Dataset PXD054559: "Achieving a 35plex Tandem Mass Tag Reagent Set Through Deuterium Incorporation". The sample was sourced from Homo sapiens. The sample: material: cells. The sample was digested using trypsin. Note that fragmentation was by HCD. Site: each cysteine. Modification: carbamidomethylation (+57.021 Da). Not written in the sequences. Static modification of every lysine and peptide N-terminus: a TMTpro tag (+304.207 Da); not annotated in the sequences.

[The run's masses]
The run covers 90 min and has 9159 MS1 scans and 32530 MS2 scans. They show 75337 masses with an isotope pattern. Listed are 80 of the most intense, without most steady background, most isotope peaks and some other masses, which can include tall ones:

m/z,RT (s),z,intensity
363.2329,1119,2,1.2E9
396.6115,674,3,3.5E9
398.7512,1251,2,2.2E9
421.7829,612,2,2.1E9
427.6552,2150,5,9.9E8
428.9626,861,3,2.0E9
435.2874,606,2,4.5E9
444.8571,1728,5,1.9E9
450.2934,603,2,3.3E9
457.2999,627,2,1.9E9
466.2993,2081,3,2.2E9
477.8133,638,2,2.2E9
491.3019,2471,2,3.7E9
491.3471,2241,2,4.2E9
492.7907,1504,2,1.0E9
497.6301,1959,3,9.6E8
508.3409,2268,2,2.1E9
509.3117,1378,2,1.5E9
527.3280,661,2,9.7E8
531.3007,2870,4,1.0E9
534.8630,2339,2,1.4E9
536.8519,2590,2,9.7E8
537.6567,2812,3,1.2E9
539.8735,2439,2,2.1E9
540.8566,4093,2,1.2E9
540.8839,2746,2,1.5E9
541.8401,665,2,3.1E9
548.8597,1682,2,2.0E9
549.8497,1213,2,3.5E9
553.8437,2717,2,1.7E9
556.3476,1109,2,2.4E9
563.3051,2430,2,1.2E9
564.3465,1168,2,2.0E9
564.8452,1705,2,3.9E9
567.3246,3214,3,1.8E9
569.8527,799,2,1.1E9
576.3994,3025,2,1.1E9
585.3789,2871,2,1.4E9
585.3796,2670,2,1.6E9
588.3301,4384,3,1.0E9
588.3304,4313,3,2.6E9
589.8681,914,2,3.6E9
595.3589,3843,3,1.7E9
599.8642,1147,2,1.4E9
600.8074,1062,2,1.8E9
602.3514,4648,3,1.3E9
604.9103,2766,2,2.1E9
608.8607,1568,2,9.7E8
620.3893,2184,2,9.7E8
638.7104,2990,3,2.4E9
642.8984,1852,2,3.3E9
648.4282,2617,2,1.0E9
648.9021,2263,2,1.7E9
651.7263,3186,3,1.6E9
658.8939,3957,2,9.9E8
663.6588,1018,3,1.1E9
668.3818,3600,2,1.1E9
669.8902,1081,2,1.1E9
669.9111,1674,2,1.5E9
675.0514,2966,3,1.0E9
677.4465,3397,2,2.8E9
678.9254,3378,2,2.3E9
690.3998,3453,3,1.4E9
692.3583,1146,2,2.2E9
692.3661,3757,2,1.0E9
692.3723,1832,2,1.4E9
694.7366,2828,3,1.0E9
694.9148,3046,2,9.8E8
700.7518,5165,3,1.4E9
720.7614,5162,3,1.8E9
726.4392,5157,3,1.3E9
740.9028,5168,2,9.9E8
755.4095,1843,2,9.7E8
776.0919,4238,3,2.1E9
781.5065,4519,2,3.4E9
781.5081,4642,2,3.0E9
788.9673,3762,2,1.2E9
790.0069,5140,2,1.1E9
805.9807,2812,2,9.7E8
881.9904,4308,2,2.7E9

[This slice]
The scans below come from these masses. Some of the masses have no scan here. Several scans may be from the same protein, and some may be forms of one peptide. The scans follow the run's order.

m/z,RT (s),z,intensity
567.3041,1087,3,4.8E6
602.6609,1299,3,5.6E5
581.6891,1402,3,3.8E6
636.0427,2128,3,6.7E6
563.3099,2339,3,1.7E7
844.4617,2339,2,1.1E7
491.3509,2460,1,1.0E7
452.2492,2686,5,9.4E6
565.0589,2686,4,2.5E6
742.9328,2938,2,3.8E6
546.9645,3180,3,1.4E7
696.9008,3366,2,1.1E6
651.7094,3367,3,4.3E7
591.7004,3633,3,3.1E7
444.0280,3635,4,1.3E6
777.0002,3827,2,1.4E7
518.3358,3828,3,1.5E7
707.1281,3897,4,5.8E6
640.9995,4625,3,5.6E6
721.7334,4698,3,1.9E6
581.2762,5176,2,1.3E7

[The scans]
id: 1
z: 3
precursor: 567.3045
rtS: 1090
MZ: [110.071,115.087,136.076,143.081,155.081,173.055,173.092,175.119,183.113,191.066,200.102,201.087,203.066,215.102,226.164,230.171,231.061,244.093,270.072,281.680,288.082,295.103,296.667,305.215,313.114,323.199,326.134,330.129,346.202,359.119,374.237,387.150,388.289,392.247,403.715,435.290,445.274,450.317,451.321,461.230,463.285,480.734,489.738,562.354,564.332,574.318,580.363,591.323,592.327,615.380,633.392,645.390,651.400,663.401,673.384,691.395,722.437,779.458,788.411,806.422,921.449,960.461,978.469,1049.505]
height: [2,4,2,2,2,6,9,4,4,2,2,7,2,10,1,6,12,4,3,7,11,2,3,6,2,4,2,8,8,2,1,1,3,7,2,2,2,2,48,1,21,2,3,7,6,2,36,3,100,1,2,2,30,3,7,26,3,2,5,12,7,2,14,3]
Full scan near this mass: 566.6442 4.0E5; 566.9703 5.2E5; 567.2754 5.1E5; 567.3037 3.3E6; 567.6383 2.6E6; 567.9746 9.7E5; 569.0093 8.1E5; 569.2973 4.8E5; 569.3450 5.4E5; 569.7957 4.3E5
Interpreted peaks: 115.087 [internal-AA-CO]; 143.081 [internal-AA]; 173.055 [internal-DG]; 173.092 [internal-AE-CO]; 200.102 [internal-GAA]; 201.087 [internal-AE]; 203.066 [internal-DD-CO]; 215.102 [internal-VD]; 226.164 [y1++]; 231.061 [internal-DD]; 244.093 [internal-DGA]; 281.680 [y2-H2O++]; 288.082 [internal-DDG]; 305.215 [whole tag]; 330.129 [internal-VDD]; 359.119 [internal-DDGA]; 387.150 [internal-VDDG]; 392.247 [b1]; 435.290 [a2]; 445.274 [b2-H2O]; 451.321 [y1]; 463.285 [b2]; 562.354 [y2-H2O]; 564.332 [a3]; 574.318 [b3-H2O]; 580.363 [y2]; 592.327 [b3]; 633.392 [y3-H2O]; 651.400 [y3]; 663.401 [a4]; 673.384 [b4-H2O]; 691.395 [b4]; 722.437 [y4]; 779.458 [y5]; 788.411 [b5-H2O]; 806.422 [b5]; 921.449 [b6]; 960.461 [b7-H2O]; 978.469 [b7]; 1049.505 [b8]
Putative peptide: SAEVDDGAAEK
Reliability: 0.99
Competing matches: nothing close
Source protein: HEAT repeat-containing protein 5A (HEATR5A, Q86XA9)

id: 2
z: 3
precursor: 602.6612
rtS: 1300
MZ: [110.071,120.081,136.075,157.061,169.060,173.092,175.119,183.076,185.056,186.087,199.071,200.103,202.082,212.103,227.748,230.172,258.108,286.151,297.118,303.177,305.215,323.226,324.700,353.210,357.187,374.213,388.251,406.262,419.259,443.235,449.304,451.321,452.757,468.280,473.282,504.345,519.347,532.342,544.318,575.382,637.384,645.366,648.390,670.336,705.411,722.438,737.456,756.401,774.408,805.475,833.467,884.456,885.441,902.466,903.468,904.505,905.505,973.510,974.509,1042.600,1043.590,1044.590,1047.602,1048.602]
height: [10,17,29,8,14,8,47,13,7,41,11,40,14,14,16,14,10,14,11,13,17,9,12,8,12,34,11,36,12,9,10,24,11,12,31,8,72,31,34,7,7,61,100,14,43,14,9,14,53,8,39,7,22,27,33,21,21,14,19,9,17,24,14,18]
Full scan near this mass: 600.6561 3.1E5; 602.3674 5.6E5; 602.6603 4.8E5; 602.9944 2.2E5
Interpreted peaks: 173.092 [internal-TA]; 175.119 [y1]; 186.087 [internal-GQ]; 200.103 [internal-QA]; 258.108 [internal-QE]; 286.151 [y2-NH3]; 303.177 [y2]; 305.215 [whole tag]; 357.187 [y3-NH3]; 374.213 [y3]; 406.262 [b1]; 473.282 [y4]; 519.347 [b2]; 544.318 [y5]; 645.366 [y6]; 648.390 [b3]; 705.411 [b4]; 756.401 [y7-H2O]; 774.408 [y7]; 805.475 [a5]; 833.467 [b5]; 884.456 [y8-H2O]; 885.441 [y8-NH3]; 902.466 [y8]; 904.505 [b6]; 905.505 [b6 13C]; 973.510 [y9]
Putative peptide: TLEGQAQETAVAQR
Reliability: 0.99
Competing matches: nothing close
Source protein: Protein AHNAK2 (AHNAK2, Q8IVF2)

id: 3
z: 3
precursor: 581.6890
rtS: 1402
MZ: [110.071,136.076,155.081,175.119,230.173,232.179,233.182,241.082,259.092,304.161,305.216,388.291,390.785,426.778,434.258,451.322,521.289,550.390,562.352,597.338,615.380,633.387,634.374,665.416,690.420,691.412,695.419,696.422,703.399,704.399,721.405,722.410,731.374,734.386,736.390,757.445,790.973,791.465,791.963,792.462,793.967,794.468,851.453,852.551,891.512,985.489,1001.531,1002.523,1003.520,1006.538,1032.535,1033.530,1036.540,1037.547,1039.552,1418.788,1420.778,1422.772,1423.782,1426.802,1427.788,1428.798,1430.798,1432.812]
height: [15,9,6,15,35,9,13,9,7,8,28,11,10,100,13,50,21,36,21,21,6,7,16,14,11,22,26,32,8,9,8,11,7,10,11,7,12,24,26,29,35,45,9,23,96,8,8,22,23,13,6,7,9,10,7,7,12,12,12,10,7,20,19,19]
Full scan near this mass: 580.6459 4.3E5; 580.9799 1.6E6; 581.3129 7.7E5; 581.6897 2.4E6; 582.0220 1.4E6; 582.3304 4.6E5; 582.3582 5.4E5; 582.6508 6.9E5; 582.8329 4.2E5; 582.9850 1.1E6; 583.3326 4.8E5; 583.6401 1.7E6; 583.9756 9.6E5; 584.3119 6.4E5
Interpreted peaks: 305.216 [whole tag]; 426.778 [b2++]; 451.322 [y1]; 550.390 [y2]; 597.338 [b5++]; 665.416 [y3]; 794.468 [y4]; 852.551 [b2]; 891.512 [y5]; 1006.538 [y6]
Putative peptide: KDPEDVK
Reliability: 0.99
Competing matches: nothing close
Source protein: Sorting nexin-15 (SNX15, Q9NRS6)

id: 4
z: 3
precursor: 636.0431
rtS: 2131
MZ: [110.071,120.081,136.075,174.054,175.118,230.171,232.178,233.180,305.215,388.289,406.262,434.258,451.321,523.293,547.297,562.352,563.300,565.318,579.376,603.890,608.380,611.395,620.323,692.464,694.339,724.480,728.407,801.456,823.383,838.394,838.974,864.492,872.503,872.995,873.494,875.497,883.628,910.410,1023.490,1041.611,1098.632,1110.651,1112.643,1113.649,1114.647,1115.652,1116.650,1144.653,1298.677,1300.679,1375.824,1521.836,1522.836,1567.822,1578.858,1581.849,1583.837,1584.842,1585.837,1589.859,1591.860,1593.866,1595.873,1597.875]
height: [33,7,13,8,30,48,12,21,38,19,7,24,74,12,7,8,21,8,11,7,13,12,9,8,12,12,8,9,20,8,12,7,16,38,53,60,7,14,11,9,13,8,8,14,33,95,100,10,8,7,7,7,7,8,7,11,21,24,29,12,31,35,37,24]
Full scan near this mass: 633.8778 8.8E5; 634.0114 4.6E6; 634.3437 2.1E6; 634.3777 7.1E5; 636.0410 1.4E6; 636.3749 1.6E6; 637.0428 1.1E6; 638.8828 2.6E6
Interpreted peaks: 305.215 [whole tag]; 406.262 [a1]; 434.258 [b1]; 451.321 [y1]; 563.300 [b2]; 694.339 [b3]; 728.407 [b7++]; 823.383 [b4]; 883.628 [y2]; 910.410 [b5]; 1023.490 [b6]
Putative peptide: EEMESLKK
Reliability: 0.99
Competing matches: nothing close
Source protein: CTTNBP2 N-terminal-like protein (CTTNBP2NL, Q9P2B4)

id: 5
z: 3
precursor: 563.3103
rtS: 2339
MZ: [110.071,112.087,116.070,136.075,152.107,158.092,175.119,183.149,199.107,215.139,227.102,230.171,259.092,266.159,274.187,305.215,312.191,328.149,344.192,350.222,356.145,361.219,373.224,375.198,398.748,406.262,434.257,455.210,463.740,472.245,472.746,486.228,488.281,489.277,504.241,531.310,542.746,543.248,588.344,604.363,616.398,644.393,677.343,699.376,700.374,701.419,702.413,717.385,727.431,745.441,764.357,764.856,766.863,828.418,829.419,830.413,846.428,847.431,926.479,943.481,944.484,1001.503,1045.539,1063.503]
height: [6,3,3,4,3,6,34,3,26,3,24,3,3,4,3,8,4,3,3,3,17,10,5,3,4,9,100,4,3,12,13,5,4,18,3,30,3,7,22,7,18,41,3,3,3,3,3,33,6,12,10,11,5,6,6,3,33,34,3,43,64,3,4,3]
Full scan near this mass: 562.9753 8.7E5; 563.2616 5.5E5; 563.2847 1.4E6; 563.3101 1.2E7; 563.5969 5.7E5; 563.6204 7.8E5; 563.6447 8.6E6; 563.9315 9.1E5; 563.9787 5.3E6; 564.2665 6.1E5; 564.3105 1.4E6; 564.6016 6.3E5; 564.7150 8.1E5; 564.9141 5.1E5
Interpreted peaks: 112.087 [immonium R-NH3]; 158.092 [y1-NH3]; 175.119 [y1]; 199.107 [internal-TP]; 215.139 [internal-LT]; 227.102 [internal-PE]; 259.092 [internal-EE]; 274.187 [y2]; 305.215 [whole tag]; 312.191 [internal-PLT]; 328.149 [internal-TPE]; 344.192 [y3-NH3]; 356.145 [internal-PEE]; 361.219 [y3]; 406.262 [a1]; 434.257 [b1]; 455.210 [internal-PEEV]; 472.245 [y8++]; 472.746 [y8++ 13C]; 489.277 [y4]; 531.310 [b2]; 588.344 [y5]; 616.398 [a3]; 644.393 [b3]; 699.376 [y6-H2O]; 717.385 [y6]; 727.431 [b4-H2O]; 745.441 [b4]; 828.418 [y7-H2O]; 829.419 [y7-H2O 13C]; 846.428 [y7]; 847.431 [y7 13C]; 943.481 [y8]
Putative peptide: EPLTPEEVQSVR
Reliability: 0.99
Competing matches: nothing close
Source protein: Anamorsin (CIAPIN1, Q6FI81)

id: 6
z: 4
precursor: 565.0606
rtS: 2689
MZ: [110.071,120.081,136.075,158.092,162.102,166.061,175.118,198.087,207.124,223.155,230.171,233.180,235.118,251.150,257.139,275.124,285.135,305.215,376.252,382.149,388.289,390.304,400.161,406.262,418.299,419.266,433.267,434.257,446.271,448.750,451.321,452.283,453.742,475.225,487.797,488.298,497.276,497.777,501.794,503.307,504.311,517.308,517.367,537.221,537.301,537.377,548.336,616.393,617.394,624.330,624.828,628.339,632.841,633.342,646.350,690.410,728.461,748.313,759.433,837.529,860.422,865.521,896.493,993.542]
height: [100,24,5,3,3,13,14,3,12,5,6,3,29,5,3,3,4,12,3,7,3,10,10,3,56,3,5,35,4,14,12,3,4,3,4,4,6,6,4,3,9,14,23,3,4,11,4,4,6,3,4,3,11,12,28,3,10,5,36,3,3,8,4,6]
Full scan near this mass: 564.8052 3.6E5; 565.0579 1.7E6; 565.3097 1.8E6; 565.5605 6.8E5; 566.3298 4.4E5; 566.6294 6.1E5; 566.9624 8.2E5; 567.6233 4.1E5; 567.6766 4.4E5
Interpreted peaks: 110.071 [immonium H]; 120.081 [immonium F]; 158.092 [y1-NH3]; 175.118 [y1]; 207.124 [internal-PH-CO]; 223.155 [internal-HL-CO]; 235.118 [internal-PH]; 251.150 [internal-HL]; 257.139 [internal-HF-CO]; 275.124 [internal-HH]; 285.135 [internal-HF]; 305.215 [whole tag]; 390.304 [a1]; 400.161 [internal-HFD]; 418.299 [b1]; 433.267 [b5++]; 446.271 [y4]; 448.750 [y8++]; 497.276 [y9++]; 497.777 [y9++ 13C]; 501.794 [b6++]; 517.308 [y5]; 517.367 [b2]; 537.221 [internal-HHFD]; 624.330 [b8-NH3++]; 624.828 [b8-NH3++ 13C]; 628.339 [y6-H2O]; 632.841 [b8++]; 633.342 [b8++ 13C]; 646.350 [y6]; 728.461 [b4]; 748.313 [internal-PNHHFD]; 759.433 [y7]; 837.529 [a5]; 865.521 [b5]; 896.493 [y8]; 993.542 [y9]
Putative peptide: LVPNHHFDPHLEASALR
Reliability: 0.99
Competing matches: nothing close
Source protein: Neurobeachin-like protein 2 (NBEAL2, Q6ZNJ1)

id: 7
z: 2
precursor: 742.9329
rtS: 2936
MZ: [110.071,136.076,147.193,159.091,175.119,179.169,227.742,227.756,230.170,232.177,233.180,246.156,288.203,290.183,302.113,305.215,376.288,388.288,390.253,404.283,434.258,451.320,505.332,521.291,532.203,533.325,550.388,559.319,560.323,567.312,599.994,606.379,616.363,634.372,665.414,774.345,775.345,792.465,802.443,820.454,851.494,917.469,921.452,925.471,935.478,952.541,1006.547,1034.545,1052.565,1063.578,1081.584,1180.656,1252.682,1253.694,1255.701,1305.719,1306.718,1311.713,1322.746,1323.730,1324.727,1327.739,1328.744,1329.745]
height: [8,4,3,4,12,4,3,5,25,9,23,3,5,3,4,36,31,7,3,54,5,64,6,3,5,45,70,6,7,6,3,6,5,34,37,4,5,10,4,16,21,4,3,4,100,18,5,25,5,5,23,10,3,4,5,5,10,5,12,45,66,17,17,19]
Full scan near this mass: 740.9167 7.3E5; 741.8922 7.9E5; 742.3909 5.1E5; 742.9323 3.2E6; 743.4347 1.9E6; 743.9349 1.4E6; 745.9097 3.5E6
Interpreted peaks: 159.091 [immonium W]; 302.113 [internal-WD]; 305.215 [whole tag]; 376.288 [a1]; 404.283 [b1]; 451.320 [y1]; 505.332 [a2]; 532.203 [internal-ETWD]; 533.325 [b2]; 550.388 [y2]; 606.379 [a3]; 616.363 [b3-H2O]; 634.372 [b3]; 665.414 [y3]; 802.443 [b4-H2O]; 820.454 [b4]; 851.494 [y4]; 917.469 [b5-H2O]; 935.478 [b5]; 952.541 [y5]; 1006.547 [a6]; 1034.545 [b6]; 1063.578 [y6-H2O]; 1081.584 [y6]
Putative peptide: VETWDVK
Reliability: 0.99
Competing matches: nothing close
Source protein: Neurobeachin-like protein 2 (NBEAL2, Q6ZNJ1)

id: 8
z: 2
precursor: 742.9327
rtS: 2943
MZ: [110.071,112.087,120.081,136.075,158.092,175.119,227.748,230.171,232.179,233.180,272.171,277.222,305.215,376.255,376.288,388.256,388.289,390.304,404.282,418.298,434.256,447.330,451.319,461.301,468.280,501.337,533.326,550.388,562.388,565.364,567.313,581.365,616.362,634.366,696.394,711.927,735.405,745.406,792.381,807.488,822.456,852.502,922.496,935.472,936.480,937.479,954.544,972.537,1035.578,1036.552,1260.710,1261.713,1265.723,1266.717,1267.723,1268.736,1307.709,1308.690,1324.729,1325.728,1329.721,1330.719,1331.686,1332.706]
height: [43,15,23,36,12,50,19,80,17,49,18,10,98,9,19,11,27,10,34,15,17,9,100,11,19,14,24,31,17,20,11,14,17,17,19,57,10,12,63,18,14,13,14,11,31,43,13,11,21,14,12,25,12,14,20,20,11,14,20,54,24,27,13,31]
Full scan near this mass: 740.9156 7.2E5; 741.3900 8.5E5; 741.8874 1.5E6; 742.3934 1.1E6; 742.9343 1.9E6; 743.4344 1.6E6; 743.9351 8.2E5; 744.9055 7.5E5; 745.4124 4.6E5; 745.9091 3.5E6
The same precursor as scan 7 and at about the same time. Recurring here: that scan's b1, b2, b3, b5, y1 and y2.
Interpreted peaks: 305.215 [whole tag]; 376.288 [a1]; 404.282 [b1]; 451.319 [y1]; 533.326 [b2]; 550.388 [y2]; 616.362 [b3-H2O]; 634.366 [b3]; 935.472 [b5]
Putative peptide: VETWDVK
Reliability: 0.90
Competing matches: nothing close
Source protein: Neurobeachin-like protein 2 (NBEAL2, Q6ZNJ1)

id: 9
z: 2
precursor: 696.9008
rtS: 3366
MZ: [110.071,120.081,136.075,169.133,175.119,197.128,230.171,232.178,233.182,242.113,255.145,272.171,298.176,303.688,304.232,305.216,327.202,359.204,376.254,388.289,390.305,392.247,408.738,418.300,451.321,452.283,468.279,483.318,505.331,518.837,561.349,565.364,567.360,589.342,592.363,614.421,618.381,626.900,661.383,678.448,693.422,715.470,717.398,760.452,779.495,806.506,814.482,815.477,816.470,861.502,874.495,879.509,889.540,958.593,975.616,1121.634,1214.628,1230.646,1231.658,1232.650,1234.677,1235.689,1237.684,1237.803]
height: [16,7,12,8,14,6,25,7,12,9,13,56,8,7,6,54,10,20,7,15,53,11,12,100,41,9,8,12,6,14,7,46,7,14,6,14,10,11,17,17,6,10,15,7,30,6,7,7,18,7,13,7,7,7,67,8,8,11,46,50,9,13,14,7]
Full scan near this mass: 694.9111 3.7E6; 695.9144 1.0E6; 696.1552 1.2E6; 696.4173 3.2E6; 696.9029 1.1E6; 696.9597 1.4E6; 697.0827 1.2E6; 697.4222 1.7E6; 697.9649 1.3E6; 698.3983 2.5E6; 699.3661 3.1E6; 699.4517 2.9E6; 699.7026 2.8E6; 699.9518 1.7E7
Interpreted peaks: 175.119 [y1]; 255.145 [y2-NH3]; 272.171 [y2]; 305.216 [whole tag]; 392.247 [b1]; 505.331 [b2]; 592.363 [b3]; 861.502 [b6-H2O]; 879.509 [b6]; 1121.634 [b8]
Putative peptide: SISLSSLEPR
Reliability: 0.90
Competing matches: nothing close
Source protein: Neurobeachin-like protein 2 (NBEAL2, Q6ZNJ1)
Probable second peptide in the scan: LPVTINK (2+, m/z 696.96): 451.321 [y1]; 565.364 [y2]; 614.421 [b3]; 678.448 [y3]; 715.470 [b4]; 779.495 [y4]; 975.616 [y6]

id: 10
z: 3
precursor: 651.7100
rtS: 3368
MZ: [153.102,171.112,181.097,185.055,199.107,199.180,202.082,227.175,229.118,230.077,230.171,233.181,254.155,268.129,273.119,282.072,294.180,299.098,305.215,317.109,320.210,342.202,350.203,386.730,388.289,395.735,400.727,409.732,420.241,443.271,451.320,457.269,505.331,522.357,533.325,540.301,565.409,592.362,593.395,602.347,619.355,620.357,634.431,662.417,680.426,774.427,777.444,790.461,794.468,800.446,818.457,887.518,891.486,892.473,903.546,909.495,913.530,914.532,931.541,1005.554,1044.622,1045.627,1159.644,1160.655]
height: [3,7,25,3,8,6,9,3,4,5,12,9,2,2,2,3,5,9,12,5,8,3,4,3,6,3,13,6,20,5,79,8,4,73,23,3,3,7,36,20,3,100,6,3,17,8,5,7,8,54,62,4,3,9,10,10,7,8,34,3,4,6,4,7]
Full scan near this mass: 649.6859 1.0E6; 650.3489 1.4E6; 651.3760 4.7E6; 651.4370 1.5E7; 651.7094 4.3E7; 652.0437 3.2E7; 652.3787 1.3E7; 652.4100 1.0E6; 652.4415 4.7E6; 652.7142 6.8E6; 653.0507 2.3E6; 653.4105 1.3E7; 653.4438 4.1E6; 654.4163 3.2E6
Interpreted peaks: 171.112 [internal-PT-CO]; 181.097 [internal-PT-H2O]; 199.107 [internal-PT]; 199.180 [internal-LI-CO]; 202.082 [internal-NS]; 227.175 [internal-LI]; 229.118 [internal-ID]; 230.077 [internal-DN]; 273.119 [internal-NSA]; 299.098 [internal-DNS-H2O]; 305.215 [whole tag]; 317.109 [internal-DNS]; 342.202 [internal-LID]; 420.241 [b1]; 451.320 [y1]; 505.331 [a2]; 522.357 [y2]; 533.325 [b2]; 540.301 [internal-PTLID]; 592.362 [a3]; 593.395 [y3]; 602.347 [b3-H2O]; 620.357 [b3]; 662.417 [y4-H2O]; 680.426 [y4]; 777.444 [y5-NH3]; 790.461 [a5]; 794.468 [y5]; 800.446 [b5-H2O]; 818.457 [b5]; 891.486 [y6-H2O]; 892.473 [y6-NH3]; 903.546 [a6]; 909.495 [y6]; 913.530 [b6-H2O]; 914.532 [b6-H2O 13C]; 931.541 [b6]; 1005.554 [y7-NH3]; 1044.622 [b7]; 1159.644 [b8]
Putative peptide: DLSPTLIDNSAAK
Reliability: 0.99
Competing matches: nothing close
Source protein: CTTNBP2 N-terminal-like protein (CTTNBP2NL, Q9P2B4)

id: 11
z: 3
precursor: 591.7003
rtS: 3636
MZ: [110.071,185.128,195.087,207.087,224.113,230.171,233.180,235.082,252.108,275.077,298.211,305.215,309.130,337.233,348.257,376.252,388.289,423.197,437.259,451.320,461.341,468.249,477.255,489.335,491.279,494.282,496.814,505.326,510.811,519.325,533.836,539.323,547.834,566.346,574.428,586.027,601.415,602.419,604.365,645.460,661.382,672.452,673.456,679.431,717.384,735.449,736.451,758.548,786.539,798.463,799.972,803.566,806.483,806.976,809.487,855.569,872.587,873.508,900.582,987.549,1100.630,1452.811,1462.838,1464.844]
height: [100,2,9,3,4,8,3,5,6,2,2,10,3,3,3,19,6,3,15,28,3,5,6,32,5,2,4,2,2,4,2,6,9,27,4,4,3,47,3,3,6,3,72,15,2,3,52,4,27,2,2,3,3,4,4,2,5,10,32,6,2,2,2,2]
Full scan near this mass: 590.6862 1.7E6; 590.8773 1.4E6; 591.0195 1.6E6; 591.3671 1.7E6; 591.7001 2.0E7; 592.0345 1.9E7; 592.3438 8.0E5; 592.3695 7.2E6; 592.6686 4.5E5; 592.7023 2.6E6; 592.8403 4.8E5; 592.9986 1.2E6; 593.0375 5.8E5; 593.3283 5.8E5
Interpreted peaks: 110.071 [immonium H]; 185.128 [internal-LA]; 195.087 [internal-HG]; 224.113 [internal-NH-CO]; 252.108 [internal-NH]; 298.211 [internal-LLA]; 305.215 [whole tag]; 309.130 [internal-NHG]; 348.257 [a1]; 376.252 [b1]; 423.197 [internal-HGLD]; 437.259 [y5++]; 451.320 [y1]; 461.341 [a2]; 489.335 [b2]; 494.282 [y6++]; 510.811 [b7-NH3++]; 519.325 [b7++]; 539.323 [b8-NH3++]; 547.834 [b8++]; 566.346 [y2]; 574.428 [a3]; 586.027 [precursor-NH3+++]; 602.419 [b3]; 645.460 [a4]; 673.456 [b4]; 679.431 [y3]; 736.451 [y4]; 758.548 [a5]; 786.539 [b5]; 872.587 [a6]; 873.508 [y5]; 900.582 [b6]; 987.549 [y6]; 1100.630 [y7]
Putative peptide: ALLALNHGLDK
Reliability: 0.99
Competing matches: nothing close
Source protein: Stromal interaction molecule 1 (STIM1, Q13586)

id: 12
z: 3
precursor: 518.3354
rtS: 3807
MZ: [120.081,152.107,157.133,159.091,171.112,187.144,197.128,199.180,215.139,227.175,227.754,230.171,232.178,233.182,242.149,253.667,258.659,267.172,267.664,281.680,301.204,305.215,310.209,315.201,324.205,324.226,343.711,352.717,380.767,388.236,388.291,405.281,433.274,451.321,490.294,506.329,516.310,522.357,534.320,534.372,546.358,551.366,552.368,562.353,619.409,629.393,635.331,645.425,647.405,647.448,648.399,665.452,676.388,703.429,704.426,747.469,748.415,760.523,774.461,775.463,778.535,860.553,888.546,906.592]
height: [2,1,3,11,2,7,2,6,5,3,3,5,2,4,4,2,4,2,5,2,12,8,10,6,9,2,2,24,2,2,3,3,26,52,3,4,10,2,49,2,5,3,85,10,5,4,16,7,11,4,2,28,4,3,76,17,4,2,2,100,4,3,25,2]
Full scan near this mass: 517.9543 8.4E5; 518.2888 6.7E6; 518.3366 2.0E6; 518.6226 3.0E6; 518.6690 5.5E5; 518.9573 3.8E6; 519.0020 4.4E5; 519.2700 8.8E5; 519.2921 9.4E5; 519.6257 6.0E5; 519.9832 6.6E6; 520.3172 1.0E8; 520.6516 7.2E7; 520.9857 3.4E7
Interpreted peaks: 171.112 [internal-IG]; 187.144 [internal-TI-CO]; 197.128 [internal-TI-H2O]; 199.180 [internal-LL-CO]; 215.139 [internal-TI]; 227.175 [internal-LL]; 242.149 [internal-IGA]; 305.215 [whole tag]; 324.226 [y3-H2O++]; 380.767 [y4-H2O++]; 405.281 [a1]; 433.274 [b1]; 451.321 [y1]; 506.329 [a2]; 516.310 [b2-H2O]; 534.320 [b2]; 552.368 [y2]; 619.409 [a3]; 629.393 [b3-H2O]; 647.405 [b3]; 665.452 [y3]; 704.426 [b4]; 747.469 [a5]; 760.523 [y4-H2O]; 775.463 [b5]; 778.535 [y4]; 860.553 [a6]; 888.546 [b6]; 906.592 [y6]
Putative peptide: QTIGALLTK
Reliability: 0.99
Competing matches: nothing close
Source protein: Sister chromatid cohesion protein DCC1 (DSCC1, Q9BVC3)

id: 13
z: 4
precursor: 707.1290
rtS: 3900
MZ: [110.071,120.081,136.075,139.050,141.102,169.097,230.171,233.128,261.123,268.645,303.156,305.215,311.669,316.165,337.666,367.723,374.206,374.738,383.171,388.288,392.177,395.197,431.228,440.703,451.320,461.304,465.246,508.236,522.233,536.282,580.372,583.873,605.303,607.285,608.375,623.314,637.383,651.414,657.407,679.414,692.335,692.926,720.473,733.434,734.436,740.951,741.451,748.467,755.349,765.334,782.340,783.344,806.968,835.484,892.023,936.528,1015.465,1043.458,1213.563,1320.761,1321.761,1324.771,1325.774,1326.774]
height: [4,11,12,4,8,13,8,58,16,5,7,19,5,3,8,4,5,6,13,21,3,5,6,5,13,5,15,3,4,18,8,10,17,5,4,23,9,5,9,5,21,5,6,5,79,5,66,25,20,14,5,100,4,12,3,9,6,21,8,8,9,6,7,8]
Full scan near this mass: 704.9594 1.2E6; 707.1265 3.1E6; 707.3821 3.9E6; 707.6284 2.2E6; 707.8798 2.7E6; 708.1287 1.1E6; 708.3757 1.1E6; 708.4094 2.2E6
Interpreted peaks: 120.081 [immonium F]; 136.075 [immonium Y]; 141.102 [internal-PA-CO]; 169.097 [internal-PA]; 233.128 [internal-PY-CO]; 261.123 [internal-PY]; 305.215 [whole tag]; 316.165 [internal-PAF]; 367.723 [y4++]; 374.206 [internal-PYL]; 431.228 [internal-PYLG]; 451.320 [y1]; 465.246 [b1]; 536.282 [b2]; 583.873 [y5++]; 605.303 [b3-H2O]; 623.314 [b3]; 637.383 [y3]; 651.414 [internal-AFK]; 657.407 [y6++]; 692.926 [y7++]; 734.436 [y4]; 741.451 [y8++]; 748.467 [internal-PAFK]; 755.349 [a4]; 765.334 [b4-H2O]; 783.344 [b4]; 806.968 [y9++]; 835.484 [y10++]; 892.023 [y11++]; 1015.465 [a6]; 1043.458 [b6]; 1213.563 [b8]
Putative peptide: CASCPYLGMPAFKPGEK
Reliability: 0.99
Competing matches: nothing close
Source protein: Anamorsin (CIAPIN1, Q6FI81)

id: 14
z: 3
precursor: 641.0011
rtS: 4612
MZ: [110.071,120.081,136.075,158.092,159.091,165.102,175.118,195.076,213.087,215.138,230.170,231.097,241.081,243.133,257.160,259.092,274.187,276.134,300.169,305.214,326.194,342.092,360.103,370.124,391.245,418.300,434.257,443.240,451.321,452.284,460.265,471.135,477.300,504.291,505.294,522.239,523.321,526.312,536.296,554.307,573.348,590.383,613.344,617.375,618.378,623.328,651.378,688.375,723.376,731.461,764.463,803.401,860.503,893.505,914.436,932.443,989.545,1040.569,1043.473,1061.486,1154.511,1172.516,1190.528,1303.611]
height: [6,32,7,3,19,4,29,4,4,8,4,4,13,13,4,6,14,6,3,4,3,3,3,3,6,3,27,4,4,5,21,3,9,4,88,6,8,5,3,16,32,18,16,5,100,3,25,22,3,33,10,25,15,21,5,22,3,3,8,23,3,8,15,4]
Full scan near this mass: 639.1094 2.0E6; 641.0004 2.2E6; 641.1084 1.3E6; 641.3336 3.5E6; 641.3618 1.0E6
Interpreted peaks: 158.092 [y1-NH3]; 159.091 [immonium W]; 175.118 [y1]; 215.138 [internal-LE-CO]; 231.097 [internal-EE-CO]; 241.081 [internal-EE-H2O]; 243.133 [internal-LE]; 257.160 [y2-NH3]; 259.092 [internal-EE]; 274.187 [y2]; 300.169 [internal-LW]; 305.214 [whole tag]; 342.092 [internal-EDD-H2O]; 360.103 [internal-EDD]; 434.257 [b1]; 443.240 [y3-NH3]; 460.265 [y3]; 477.300 [a2]; 505.294 [b2]; 522.239 [y8-H2O++]; 573.348 [y4]; 590.383 [a3]; 618.378 [b3]; 688.375 [y5]; 731.461 [b4]; 803.401 [y6]; 860.503 [b5]; 914.436 [y7-H2O]; 932.443 [y7]; 989.545 [b6]; 1043.473 [y8-H2O]; 1061.486 [y8]; 1172.516 [y9-H2O]; 1190.528 [y9]; 1303.611 [y10]
Putative peptide: EAILEEEDDLWVR
Reliability: 0.99
Competing matches: nothing close
Source protein: Syntaxin-binding protein 3 (STXBP3, O00186)

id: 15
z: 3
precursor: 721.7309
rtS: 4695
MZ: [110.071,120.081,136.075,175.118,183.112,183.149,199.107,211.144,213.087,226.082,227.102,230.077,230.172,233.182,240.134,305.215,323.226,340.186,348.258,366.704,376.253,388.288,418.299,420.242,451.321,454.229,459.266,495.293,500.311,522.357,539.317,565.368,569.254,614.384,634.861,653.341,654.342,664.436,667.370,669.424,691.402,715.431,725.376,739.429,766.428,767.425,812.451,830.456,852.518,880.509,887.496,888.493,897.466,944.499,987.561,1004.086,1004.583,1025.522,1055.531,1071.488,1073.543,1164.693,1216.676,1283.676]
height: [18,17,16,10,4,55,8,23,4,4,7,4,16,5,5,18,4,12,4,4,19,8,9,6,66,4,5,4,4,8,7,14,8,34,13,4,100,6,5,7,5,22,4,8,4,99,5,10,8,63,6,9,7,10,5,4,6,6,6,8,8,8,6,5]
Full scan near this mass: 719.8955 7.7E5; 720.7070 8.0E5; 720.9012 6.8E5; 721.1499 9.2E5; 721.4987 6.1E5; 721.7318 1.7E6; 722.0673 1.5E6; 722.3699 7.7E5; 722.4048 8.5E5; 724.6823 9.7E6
Interpreted peaks: 136.075 [immonium Y]; 183.149 [internal-LP-CO]; 211.144 [internal-LP]; 230.077 [internal-ND]; 305.215 [whole tag]; 340.186 [internal-PIE]; 348.258 [a1]; 376.253 [b1]; 451.321 [y1]; 454.229 [internal-PIEN]; 539.317 [b2]; 569.254 [internal-PIEND]; 614.384 [y2]; 654.342 [b3]; 715.431 [y3]; 739.429 [a4]; 767.425 [b4]; 812.451 [y4-H2O]; 830.456 [y4]; 852.518 [a5]; 880.509 [b5]; 944.499 [y5]; 1055.531 [y6-H2O]; 1073.543 [y6]; 1283.676 [y8]
Putative peptide: AYDLLPIENDTYK
Reliability: 0.99
Competing matches: nothing close
Source protein: Syntaxin-binding protein 3 (STXBP3, O00186)

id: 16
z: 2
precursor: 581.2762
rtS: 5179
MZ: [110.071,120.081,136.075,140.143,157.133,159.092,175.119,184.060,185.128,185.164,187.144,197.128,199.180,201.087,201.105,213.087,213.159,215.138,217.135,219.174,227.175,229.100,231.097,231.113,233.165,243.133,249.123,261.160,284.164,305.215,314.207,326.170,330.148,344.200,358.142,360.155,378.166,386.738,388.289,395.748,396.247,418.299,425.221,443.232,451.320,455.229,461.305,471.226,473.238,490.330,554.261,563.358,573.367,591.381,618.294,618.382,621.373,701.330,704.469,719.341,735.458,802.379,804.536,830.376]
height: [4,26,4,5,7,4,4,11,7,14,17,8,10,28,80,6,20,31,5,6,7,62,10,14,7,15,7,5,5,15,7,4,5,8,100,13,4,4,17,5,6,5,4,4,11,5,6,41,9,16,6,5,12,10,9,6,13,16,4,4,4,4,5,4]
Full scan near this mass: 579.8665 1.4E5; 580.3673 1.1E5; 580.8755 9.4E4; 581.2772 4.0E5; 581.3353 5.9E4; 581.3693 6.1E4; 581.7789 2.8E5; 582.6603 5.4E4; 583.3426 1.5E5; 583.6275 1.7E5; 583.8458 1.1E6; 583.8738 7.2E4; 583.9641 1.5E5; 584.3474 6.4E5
Interpreted peaks: -
Putative peptide: none found

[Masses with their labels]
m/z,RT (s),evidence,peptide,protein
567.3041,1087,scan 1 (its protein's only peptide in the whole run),SAEVDDGAAEK,HEATR5A (rests on one peptide)
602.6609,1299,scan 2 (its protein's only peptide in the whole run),TLEGQAQETAVAQR,AHNAK2 (rests on one peptide)
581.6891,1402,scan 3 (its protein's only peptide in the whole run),KDPEDVK,SNX15 (rests on one peptide)
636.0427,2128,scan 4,EEMESLKK,CTTNBP2NL
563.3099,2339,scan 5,EPLTPEEVQSVR,CIAPIN1
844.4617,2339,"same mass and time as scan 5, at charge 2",EPLTPEEVQSVR,CIAPIN1
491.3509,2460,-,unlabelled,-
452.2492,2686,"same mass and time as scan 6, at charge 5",LVPNHHFDPHLEASALR,NBEAL2
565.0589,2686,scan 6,LVPNHHFDPHLEASALR,NBEAL2
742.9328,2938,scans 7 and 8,VETWDVK,NBEAL2
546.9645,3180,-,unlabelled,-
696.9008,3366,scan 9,SISLSSLEPR,NBEAL2
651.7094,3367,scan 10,DLSPTLIDNSAAK,CTTNBP2NL
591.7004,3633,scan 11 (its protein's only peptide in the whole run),ALLALNHGLDK,STIM1 (rests on one peptide)
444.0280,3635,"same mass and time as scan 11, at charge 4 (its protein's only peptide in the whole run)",ALLALNHGLDK,STIM1 (rests on one peptide)
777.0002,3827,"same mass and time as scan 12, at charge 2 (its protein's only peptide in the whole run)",QTIGALLTK,DSCC1 (rests on one peptide)
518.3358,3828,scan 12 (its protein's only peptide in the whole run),QTIGALLTK,DSCC1 (rests on one peptide)
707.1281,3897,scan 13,CASCPYLGMPAFKPGEK,CIAPIN1
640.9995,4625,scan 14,EAILEEEDDLWVR,STXBP3
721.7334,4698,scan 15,AYDLLPIENDTYK,STXBP3
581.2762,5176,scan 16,unlabelled,-

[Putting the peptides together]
- Scans 4 and 10: 2 peptides of CTTNBP2 N-terminal-like protein (CTTNBP2NL, Q9P2B4). These scans cover residues 265-272 and 486-498 of its 639 residues.
- Scans 5 and 13: 2 peptides of Anamorsin (CIAPIN1, Q6FI81). These scans cover residues 133-144 and 285-301 of its 312 residues.
- Scans 6, 7, 8 and 9: 3 peptides of Neurobeachin-like protein 2 (NBEAL2, Q6ZNJ1). These scans cover residues 37-46, 877-883 and 1842-1858 of its 2754 residues.
- Scans 14 and 15: 2 peptides of Syntaxin-binding protein 3 (STXBP3, O00186). These scans cover residues 258-270 and 279-291 of its 592 residues.